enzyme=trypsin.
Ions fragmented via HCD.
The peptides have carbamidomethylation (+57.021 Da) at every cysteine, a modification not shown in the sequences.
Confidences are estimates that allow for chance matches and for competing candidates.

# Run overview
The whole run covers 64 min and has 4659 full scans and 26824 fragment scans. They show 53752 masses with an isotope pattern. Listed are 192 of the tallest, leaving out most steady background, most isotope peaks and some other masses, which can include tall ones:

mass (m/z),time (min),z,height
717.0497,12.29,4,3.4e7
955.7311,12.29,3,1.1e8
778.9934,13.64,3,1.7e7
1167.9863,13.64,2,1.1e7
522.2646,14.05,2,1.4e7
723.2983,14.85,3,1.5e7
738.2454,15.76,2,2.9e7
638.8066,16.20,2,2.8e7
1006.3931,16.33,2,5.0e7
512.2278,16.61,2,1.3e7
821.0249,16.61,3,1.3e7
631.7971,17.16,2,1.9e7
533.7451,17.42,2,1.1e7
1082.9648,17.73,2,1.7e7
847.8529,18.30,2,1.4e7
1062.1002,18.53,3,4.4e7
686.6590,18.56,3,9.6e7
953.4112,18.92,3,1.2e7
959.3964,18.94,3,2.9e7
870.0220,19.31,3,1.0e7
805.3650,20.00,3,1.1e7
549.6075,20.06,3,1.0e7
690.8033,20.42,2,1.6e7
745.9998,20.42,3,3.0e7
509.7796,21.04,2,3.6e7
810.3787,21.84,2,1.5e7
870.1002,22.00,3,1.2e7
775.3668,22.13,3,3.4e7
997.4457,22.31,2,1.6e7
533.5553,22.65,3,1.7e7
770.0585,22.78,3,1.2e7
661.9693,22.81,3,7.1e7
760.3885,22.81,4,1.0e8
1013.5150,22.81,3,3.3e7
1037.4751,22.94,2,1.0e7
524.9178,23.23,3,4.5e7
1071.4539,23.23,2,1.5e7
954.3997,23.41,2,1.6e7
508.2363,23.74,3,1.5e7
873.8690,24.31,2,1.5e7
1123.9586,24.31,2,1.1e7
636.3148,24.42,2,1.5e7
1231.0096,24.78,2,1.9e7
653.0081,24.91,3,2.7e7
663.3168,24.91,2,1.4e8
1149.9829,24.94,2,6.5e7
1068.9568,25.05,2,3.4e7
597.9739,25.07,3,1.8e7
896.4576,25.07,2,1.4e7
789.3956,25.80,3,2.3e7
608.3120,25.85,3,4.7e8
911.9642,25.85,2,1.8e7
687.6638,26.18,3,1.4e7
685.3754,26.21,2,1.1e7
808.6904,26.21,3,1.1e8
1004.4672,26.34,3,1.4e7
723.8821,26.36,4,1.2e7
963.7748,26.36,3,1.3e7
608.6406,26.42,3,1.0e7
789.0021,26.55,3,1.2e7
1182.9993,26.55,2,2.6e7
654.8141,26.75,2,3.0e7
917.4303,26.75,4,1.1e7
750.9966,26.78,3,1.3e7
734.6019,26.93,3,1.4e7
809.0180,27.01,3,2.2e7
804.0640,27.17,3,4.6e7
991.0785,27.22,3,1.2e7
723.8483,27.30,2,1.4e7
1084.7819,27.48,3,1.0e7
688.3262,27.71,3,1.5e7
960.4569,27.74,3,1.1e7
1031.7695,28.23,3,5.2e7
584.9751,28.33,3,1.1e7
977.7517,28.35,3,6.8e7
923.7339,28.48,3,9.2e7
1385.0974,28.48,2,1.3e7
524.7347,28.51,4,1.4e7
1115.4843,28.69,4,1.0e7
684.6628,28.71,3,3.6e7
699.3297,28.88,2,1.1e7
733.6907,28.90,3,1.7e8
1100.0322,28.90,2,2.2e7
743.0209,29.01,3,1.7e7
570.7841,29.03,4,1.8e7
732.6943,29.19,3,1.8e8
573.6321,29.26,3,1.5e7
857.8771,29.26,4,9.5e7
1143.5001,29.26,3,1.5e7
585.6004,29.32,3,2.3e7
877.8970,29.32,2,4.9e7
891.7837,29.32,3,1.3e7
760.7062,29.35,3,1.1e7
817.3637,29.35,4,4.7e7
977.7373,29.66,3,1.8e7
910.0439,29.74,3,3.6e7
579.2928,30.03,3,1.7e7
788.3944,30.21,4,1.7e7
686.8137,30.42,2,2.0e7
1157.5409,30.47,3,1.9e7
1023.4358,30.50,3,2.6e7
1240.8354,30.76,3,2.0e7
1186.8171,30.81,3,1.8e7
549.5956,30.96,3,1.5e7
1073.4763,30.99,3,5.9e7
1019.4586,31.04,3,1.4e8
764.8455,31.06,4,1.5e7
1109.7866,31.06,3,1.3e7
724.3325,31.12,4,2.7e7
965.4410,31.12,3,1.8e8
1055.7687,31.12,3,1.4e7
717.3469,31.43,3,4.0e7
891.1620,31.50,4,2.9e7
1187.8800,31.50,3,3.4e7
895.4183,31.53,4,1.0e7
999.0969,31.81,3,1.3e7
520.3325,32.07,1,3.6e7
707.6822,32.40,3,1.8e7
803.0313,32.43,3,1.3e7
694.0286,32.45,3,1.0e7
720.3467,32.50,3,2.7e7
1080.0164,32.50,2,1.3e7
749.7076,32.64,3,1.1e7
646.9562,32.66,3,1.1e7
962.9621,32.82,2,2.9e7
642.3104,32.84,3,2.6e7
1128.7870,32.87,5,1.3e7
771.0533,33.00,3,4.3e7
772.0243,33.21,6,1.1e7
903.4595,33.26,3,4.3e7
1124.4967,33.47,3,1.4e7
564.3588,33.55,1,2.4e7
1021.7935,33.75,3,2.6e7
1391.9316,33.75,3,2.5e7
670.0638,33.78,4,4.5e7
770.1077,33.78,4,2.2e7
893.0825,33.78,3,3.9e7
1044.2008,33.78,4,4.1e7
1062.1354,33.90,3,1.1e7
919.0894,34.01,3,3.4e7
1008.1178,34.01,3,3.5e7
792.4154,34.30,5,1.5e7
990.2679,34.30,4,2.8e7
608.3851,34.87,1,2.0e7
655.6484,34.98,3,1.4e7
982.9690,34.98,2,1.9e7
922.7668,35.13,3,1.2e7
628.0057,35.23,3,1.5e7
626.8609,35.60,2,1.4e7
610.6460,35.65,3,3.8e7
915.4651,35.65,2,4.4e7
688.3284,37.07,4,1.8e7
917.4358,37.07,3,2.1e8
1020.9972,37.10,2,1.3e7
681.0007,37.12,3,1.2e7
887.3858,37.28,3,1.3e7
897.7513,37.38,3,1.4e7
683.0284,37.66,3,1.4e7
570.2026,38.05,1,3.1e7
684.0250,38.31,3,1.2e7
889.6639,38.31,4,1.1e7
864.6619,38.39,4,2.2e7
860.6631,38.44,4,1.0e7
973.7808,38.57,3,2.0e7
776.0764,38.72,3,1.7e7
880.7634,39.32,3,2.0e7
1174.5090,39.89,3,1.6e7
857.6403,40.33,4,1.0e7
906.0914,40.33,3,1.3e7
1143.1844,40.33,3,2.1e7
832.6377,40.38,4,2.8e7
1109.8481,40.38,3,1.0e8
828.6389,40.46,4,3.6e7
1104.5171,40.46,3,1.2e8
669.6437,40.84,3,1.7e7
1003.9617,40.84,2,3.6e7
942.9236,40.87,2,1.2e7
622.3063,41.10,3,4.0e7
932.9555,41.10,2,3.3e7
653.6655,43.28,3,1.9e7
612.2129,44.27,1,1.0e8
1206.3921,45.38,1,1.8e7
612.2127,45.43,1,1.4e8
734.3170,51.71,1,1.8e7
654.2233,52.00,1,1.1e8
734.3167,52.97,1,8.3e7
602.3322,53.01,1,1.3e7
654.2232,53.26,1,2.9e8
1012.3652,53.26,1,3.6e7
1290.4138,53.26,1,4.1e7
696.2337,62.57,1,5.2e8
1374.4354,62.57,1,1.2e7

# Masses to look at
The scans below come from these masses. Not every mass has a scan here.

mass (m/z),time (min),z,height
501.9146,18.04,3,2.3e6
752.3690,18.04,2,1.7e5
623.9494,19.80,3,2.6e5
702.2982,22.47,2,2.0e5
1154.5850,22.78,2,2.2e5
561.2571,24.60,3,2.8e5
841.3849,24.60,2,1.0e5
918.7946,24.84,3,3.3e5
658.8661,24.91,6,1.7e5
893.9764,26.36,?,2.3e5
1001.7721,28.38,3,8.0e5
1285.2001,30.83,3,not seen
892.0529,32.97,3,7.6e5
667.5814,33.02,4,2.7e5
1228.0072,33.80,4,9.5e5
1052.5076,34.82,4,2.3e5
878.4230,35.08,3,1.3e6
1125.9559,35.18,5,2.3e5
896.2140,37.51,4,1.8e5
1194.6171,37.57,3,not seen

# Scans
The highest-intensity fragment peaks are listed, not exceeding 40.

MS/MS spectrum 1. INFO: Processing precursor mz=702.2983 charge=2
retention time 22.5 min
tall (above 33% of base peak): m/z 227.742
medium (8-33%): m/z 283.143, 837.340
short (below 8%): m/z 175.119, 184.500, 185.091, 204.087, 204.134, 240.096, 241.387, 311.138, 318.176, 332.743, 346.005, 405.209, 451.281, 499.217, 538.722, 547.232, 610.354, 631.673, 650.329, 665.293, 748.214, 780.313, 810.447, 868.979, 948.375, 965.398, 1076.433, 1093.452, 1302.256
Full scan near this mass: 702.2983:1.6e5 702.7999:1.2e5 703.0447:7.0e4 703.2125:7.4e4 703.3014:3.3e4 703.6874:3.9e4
Peak labels:
  204.134 y2 +GK
  318.176 y3 +N
  405.209 y4 +S
  665.293 y6 +ME
  780.313 y7 +D
  837.340 y8 +G
  965.398 y9 +Q
  1093.452 y10 +Q
  547.232 y10(2+)
  311.138 b2 +YF
  948.375 y9-17
  1076.433 y10-17
  538.722 y10-17(2+)
  283.143 a2
ID: YFQQGDMESNGK (99%)

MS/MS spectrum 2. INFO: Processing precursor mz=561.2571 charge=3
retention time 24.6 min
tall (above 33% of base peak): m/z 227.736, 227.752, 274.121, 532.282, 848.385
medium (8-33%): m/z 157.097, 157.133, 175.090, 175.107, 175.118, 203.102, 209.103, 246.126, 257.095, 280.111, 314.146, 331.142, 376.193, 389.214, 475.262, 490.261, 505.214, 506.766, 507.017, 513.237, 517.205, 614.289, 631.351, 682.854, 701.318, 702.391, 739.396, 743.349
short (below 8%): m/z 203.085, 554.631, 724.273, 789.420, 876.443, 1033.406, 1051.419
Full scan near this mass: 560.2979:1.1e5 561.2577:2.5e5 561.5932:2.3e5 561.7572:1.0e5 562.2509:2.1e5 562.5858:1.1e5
Peak labels:
  175.118 y1 +R
  376.193 y3 +SN
  475.262 y4 +V
  532.282 y5 +G
  631.351 y6 +V
  702.391 y7 +A
  789.420 y8 +S
  876.443 y9 +S
  203.085 b2 +AM
  331.142 b3 +Q
  1051.419 b10
  1033.406 b10-18
  175.090 a2
ID: AMQVESCSSAVGVSNR (99%)

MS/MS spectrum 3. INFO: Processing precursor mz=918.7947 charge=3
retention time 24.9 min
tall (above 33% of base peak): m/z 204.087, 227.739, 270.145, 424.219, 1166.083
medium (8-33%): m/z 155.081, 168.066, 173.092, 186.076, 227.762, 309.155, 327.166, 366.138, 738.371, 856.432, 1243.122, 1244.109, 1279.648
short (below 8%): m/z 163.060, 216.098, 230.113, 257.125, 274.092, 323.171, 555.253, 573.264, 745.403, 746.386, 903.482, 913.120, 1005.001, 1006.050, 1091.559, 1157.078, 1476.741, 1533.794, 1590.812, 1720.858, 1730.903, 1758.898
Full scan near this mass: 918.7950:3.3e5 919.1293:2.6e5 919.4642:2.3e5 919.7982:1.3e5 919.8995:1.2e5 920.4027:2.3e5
Peak labels:
  173.092 y2 +GP
  270.145 y3 +P
  327.166 y4 +G
  424.219 y5 +P
  746.386 y8 +PPQ
  1279.648 y14
  1091.559 y23(2+)
  230.113 b2 +QT
  573.264 b5 +SQQ
  738.371 b14(2+)
  1005.001 b20(2+)
  1166.083 b23(2+) +PPQ
  1243.122 b25(2+) +PG
  155.081 y2-18
  309.155 y4-18
  555.253 b5-18
  1157.078 b23-18(2+)
  913.120 precursor-17(3+)
  216.098 internal-SQ
  257.125 internal-QQ
  323.171 internal-PPQ
ID: QTSQQPAGPPAQQRPPPQGGPPQPGPGP (90%)

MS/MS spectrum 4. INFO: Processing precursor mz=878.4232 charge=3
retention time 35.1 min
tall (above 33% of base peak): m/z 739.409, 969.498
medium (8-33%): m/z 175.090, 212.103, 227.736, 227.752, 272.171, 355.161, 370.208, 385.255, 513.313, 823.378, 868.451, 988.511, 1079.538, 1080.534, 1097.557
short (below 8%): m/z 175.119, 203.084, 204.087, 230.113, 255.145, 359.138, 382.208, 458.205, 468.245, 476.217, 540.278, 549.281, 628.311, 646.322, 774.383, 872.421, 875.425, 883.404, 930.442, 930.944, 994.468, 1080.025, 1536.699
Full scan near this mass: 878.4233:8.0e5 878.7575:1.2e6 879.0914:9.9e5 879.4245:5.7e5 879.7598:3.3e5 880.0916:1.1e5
Peak labels:
  175.119 y1 +R
  272.171 y2 +P
  385.255 y3 +L
  513.313 y4 +Q
  739.409 y6 +PE
  370.208 y6(2+)
  868.451 y7 +E
  969.498 y8 +T
  1097.557 y9 +Q
  549.281 y9(2+)
  823.378 y14(2+)
  930.442 y16(2+) +TI
  994.468 y17(2+) +Q
  203.084 b2 +AM
  476.217 b5 +SSV
  646.322 b7 +GI
  774.383 b8 +Q
  875.425 b9 +T
  988.511 b10 +I
  1536.699 b15
  255.145 y2-17
  1080.534 y9-17
  540.278 y9-18(2+)
  359.138 b4-18
  458.205 b5-18
  628.311 b7-18
  175.090 a2
  872.421 precursor-18(3+)
  212.103 internal-QT-18
  230.113 internal-QT
  355.161 internal-PEQ
  468.245 internal-PEQL
  930.944 y16(2+) isotope
ID: AMSSVGIQTISDCSVQTEPEQLPR (99%)

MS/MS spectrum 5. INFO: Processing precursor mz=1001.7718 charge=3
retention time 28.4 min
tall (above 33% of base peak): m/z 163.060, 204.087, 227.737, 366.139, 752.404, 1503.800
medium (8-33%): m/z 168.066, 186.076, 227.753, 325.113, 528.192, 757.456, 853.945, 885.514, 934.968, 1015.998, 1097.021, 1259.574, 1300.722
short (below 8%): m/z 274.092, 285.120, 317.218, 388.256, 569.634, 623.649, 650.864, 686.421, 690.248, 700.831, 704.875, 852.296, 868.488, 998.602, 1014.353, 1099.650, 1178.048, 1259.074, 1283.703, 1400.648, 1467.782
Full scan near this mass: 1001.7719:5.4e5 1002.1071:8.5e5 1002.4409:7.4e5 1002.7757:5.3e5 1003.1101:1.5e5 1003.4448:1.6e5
Peak labels:
  317.218 y3 +GLK
  388.256 y4 +A
  686.421 y7 +ANL
  757.456 y8 +A
  885.514 y9 +Q
  998.602 y10 +I
  1099.650 y11 +T
  868.488 y9-17
  285.120 b3-18
  168.066 oxonium HexNAc-2H2O
  186.076 oxonium HexNAc-H2O
  204.087 oxonium HexNAc
  366.139 oxonium HexHexNAc
  528.192 oxonium Hex2HexNAc
  569.634 Y2(3+)
  623.649 Y3(3+)
  650.864 Y0(2+)
  752.404 Y1(2+)
  853.945 Y2(2+)
  934.968 Y3(2+)
  1015.998 Y4(2+)
  1097.021 Y5(2+)
  1300.722 Y0
  1503.800 Y1
ID: NSTIQAANLAGLK plus an N-glycan near 1703 Da; its composition is open (90%)

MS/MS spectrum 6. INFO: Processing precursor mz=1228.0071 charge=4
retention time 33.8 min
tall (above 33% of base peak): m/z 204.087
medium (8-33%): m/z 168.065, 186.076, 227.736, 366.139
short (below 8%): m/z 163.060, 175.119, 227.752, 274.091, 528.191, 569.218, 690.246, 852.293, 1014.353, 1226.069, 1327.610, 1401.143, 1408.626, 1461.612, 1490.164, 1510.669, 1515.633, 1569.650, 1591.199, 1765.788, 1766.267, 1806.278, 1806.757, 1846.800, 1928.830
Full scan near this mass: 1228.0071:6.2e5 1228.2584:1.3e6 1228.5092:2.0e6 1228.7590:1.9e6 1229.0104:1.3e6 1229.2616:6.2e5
Peak labels: none
ID: unassigned

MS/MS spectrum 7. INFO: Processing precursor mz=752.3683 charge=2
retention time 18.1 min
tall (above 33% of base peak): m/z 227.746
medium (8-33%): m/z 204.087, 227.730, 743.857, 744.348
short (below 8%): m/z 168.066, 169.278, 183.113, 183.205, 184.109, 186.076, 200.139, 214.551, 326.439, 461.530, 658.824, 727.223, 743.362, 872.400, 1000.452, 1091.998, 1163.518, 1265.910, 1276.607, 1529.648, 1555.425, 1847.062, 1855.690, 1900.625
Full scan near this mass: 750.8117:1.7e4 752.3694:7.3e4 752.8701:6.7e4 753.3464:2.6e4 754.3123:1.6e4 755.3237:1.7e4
Peak labels:
  744.348 y7
  872.400 y8 +Q
  1000.452 y9 +Q
  1163.518 y10 +Y
  1276.607 y11 +L
  200.139 a2
  743.362 precursor-18(2+)
  743.857 precursor-17(2+)
ID: QVLYQQSSGHNSR (90%)

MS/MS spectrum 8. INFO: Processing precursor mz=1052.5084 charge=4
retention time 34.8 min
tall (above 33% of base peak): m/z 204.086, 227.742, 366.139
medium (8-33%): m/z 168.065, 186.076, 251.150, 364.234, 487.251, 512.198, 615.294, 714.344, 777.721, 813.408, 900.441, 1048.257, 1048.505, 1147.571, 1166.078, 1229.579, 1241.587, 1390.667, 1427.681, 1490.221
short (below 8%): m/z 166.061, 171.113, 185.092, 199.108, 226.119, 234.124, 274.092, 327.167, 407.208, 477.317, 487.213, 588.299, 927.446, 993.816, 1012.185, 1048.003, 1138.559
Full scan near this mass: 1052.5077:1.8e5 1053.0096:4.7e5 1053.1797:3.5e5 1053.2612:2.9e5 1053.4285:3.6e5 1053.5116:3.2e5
Peak labels:
  487.251 y4
  588.299 y5 +T
  813.408 y7 +PQ
  407.208 y7(2+)
  900.441 y8 +S
  1229.579 y11 +PTM
  615.294 y11(2+)
  1427.681 y13 +PT
  714.344 y13(2+)
  251.150 b2 +IH
  364.234 b3 +L
  477.317 b4 +L
  1147.571 b22(2+)
  1390.667 b27(2+)
  927.446 b27(3+)
  1138.559 b22-18(2+)
  1048.003 precursor-18(4+)
  1048.257 precursor-17(4+)
  327.167 internal-QPT
  487.213 internal-PSSSQ
  1048.505 precursor-17(4+) isotope
ID: IHLLPDLLQQSHSSSTSSTSSSPSSSQPTPTMSPQTPQDK (90%)

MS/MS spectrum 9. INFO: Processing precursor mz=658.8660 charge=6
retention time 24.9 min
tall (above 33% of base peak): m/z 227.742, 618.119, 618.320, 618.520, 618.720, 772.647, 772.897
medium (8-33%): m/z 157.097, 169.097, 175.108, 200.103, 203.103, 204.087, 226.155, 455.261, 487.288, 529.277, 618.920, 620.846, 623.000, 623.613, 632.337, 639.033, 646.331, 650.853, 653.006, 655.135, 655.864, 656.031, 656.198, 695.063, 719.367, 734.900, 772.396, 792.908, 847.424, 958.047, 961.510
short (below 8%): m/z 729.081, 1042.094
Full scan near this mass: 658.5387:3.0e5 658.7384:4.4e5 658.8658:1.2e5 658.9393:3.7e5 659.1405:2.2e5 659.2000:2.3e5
Peak labels:
  487.288 y5
  958.047 y18(2+)
  639.033 y18(3+)
  1042.094 y20(2+) +PA
  695.063 y20(3+)
  650.853 b13(2+)
  734.900 b15(2+) +PA
  655.864 precursor-18(6+)
  656.031 precursor-17(6+)
  656.198 precursor-17(6+) isotope
ID: VPSQARPPTPAPTPAPAQTPAPSVSTRPQKPPRPAPTAK (60%)

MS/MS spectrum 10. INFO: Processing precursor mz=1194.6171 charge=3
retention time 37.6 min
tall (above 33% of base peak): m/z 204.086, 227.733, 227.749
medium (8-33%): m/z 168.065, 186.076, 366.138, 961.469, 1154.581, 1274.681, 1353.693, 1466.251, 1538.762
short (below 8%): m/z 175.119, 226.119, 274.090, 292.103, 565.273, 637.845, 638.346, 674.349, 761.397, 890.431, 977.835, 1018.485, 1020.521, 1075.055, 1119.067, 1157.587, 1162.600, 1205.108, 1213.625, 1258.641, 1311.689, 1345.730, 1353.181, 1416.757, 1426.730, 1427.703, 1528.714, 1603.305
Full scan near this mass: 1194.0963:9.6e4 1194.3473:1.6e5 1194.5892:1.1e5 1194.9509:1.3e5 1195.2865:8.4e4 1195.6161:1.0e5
Peak labels:
  175.119 y1 +R
  1274.681 y13
  637.845 y13(2+)
  1345.730 y14 +A
  1416.757 y15 +A
  1162.600 y24(2+)
  565.273 b5
  761.397 b7 +PV
  890.431 b8 +E
  961.469 b9 +A
  1157.587 b11 +PV
  1258.641 b12 +T
  1426.730 b14 +PA
  1119.067 b22(2+)
  1154.581 b23(2+) +A
  1353.181 b28(2+)
  638.346 y13(2+) isotope
  1353.693 b28(2+) isotope
ID: HLEGQPVEAPVTPAPSQQGLEAAPAATGTLNFGGIR (90%)

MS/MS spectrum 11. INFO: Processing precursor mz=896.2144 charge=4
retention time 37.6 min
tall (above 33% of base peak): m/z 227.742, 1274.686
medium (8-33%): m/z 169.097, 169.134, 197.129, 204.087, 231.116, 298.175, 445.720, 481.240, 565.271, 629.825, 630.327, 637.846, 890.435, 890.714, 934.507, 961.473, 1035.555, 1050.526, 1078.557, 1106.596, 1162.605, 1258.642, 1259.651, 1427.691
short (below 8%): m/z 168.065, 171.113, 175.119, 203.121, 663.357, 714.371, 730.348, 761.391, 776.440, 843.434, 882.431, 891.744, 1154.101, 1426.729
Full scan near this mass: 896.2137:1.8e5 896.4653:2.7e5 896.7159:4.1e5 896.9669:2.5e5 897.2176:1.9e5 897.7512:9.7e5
The same neutral mass as scan 10, in a different charge state and at about the same time. Shared peaks include that scan's b8, b9, b12, b14, y1, y13, y13(2+) and y24(2+).
Peak labels:
  175.119 y1 +R
  663.357 y6
  776.440 y7 +L
  934.507 y9 +GT
  1035.555 y10 +T
  1106.596 y11 +A
  1274.686 y13 +PA
  637.846 y13(2+)
  1078.557 y22(2+)
  1162.605 y24(2+) +PA
  565.271 b5
  761.391 b7 +PV
  890.435 b8 +E
  445.720 b8(2+)
  961.473 b9 +A
  481.240 b9(2+)
  1258.642 b12 +PVT
  629.825 b12(2+)
  1426.729 b14 +PA
  169.097 internal-AP
  169.134 internal-PV-28
  171.113 internal-GL
  197.129 internal-PV
  298.175 internal-PVT
  630.327 b12(2+) isotope
  1259.651 b12 isotope
ID: HLEGQPVEAPVTPAPSQQGLEAAPAATGTLNFGGIR (90%)

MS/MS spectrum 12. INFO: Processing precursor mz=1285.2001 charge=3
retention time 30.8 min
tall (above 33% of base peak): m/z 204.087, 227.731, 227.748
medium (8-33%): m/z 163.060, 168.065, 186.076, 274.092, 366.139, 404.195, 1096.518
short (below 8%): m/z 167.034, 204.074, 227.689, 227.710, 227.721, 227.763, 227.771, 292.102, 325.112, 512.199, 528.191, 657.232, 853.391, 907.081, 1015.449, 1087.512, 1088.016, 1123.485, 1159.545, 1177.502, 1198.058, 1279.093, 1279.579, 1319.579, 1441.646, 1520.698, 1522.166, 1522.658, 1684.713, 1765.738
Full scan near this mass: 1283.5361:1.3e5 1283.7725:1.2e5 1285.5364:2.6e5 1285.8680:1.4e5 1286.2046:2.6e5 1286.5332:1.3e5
Peak labels: none
ID: unassigned

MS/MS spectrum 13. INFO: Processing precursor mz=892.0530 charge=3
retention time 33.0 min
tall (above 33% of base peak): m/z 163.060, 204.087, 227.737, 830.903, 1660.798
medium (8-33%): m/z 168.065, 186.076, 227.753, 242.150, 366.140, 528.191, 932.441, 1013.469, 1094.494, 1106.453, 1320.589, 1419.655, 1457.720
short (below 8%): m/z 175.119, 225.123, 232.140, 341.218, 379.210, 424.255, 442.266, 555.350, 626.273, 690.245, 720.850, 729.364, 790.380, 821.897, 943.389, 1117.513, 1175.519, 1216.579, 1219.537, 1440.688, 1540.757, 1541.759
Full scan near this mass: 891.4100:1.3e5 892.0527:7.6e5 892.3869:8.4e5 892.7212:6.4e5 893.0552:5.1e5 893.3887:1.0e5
Peak labels:
  175.119 y1 +R
  232.140 y2 +G
  379.210 y3 +F
  626.273 y5 +CS
  1117.513 y9
  1216.579 y10 +V
  242.150 b2 +LQ
  341.218 b3 +V
  442.266 b4 +T
  555.350 b5 +L
  225.123 b2-17
  424.255 b4-18
  168.065 oxonium HexNAc-2H2O
  186.076 oxonium HexNAc-H2O
  204.087 oxonium HexNAc
  366.140 oxonium HexHexNAc
  528.191 oxonium Hex2HexNAc
  729.364 Y0(2+)
  830.903 Y1(2+)
  932.441 Y2(2+)
  1013.469 Y3(2+)
  1094.494 Y4(2+)
  1175.519 Y5(2+)
  1457.720 Y0
  1660.798 Y1
ID: LQVTLYN[+1216.4229]CSFGR (90%)

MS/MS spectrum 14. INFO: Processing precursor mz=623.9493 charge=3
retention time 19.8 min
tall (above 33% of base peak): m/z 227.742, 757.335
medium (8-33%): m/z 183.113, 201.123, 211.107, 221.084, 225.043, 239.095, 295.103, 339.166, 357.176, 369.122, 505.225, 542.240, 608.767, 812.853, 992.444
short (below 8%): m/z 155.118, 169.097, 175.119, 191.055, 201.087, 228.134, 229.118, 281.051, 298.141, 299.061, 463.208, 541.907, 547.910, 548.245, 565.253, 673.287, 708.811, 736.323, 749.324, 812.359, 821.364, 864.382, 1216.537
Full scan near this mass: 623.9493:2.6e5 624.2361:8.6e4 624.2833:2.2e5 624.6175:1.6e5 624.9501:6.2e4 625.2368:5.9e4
Peak labels:
  175.119 y1 +R
  463.208 y3 +CQ
  736.323 y5 +LC
  864.382 y6 +Q
  992.444 y7 +Q
  565.253 y8(2+) +H
  1216.537 y9 +S
  608.767 y9(2+)
  673.287 y10(2+) +E
  708.811 y11(2+) +A
  757.335 y12(2+) +P
  505.225 y12(3+)
  821.364 y13(2+) +Q
  547.910 y13(3+)
  229.118 b2 +EV
  357.176 b3 +Q
  812.359 y13-18(2+)
  812.853 y13-17(2+)
  211.107 b2-18
  339.166 b3-18
  201.123 a2
  169.097 internal-PA
  201.087 internal-AE
  228.134 internal-VQ
  298.141 internal-PAE
  548.245 y13(3+) isotope
ID: EVQPAESHQQLCCQR (99%)

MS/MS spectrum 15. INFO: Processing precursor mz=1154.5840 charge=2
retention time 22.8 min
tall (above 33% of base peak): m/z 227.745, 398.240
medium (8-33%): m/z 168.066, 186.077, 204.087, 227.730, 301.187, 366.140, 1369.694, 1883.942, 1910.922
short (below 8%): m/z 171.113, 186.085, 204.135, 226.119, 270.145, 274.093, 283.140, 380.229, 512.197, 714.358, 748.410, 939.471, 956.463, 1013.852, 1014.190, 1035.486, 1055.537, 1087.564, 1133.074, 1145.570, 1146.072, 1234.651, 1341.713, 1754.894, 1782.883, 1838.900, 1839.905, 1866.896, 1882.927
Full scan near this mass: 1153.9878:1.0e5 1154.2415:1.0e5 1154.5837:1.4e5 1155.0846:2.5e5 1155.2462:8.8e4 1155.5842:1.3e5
Peak labels:
  204.135 y2 +GK
  301.187 y3 +P
  398.240 y4 +P
  714.358 y7 +GMQ
  939.471 y9 +PQ
  1055.537 y21(2+)
  748.410 b7
  1087.564 b11
  1369.694 b14 +PGQ
  1782.883 b18
  1910.922 b19 +Q
  380.229 y4-18
  171.113 a2
  1882.927 a19
  1145.570 precursor-18(2+)
  1146.072 precursor-17(2+)
  283.140 internal-PQG
  1883.942 a19 isotope
ID: TPPQRPAPQGGPGQPQGMQPPGK (90%)

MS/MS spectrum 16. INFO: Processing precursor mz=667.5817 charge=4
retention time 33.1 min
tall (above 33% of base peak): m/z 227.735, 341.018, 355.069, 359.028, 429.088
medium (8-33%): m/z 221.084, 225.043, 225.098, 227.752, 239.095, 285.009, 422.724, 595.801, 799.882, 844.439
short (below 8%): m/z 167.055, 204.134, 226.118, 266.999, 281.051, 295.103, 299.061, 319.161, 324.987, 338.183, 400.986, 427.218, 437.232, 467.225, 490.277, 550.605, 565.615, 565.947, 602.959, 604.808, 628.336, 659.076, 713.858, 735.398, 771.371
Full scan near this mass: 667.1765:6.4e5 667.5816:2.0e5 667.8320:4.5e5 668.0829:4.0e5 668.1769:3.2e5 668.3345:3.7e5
Peak labels:
  204.134 y2 +GK
  319.161 y3 +N[+0.9840]
  844.439 y8
  422.724 y8(2+)
  225.098 b2 +SH
  338.183 b3 +I
  467.225 b4 +E
  437.232 b8(2+)
  604.808 b11(2+) +YAT
  713.858 b13(2+) +FA
  771.371 b14(2+) +D
  799.882 b15(2+) +G
  565.947 b16(3+) +P
  595.801 b11-18(2+)
  427.218 internal-PTVE
ID: SHIEVIHGYATFADGPQPTVEVN[+0.9840]GK (98%)

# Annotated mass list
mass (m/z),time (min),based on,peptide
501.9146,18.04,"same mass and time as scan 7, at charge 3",QVLYQQSSGHNSR
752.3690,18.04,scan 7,QVLYQQSSGHNSR
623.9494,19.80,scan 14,EVQPAESHQQLCCQR
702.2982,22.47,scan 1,YFQQGDMESNGK
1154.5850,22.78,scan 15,TPPQRPAPQGGPGQPQGMQPPGK
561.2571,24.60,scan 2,AMQVESCSSAVGVSNR
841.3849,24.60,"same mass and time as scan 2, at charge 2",AMQVESCSSAVGVSNR
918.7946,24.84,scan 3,QTSQQPAGPPAQQRPPPQGGPPQPGPGP
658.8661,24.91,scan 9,VPSQARPPTPAPTPAPAQTPAPSVSTRPQKPPRPAPTAK (uncertain)
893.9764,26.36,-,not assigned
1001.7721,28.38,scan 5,"NSTIQAANLAGLK, glycosylated (about 1703 Da of glycan, composition uncertain)"
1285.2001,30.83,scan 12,not assigned
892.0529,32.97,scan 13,LQVTLYN[+1216.4229]CSFGR
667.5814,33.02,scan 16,SHIEVIHGYATFADGPQPTVEVN[+0.9840]GK
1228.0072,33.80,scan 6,not assigned
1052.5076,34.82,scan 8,IHLLPDLLQQSHSSSTSSTSSSPSSSQPTPTMSPQTPQDK
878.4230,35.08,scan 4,AMSSVGIQTISDCSVQTEPEQLPR
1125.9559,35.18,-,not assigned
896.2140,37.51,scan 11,HLEGQPVEAPVTPAPSQQGLEAAPAATGTLNFGGIR
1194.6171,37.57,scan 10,HLEGQPVEAPVTPAPSQQGLEAAPAATGTLNFGGIR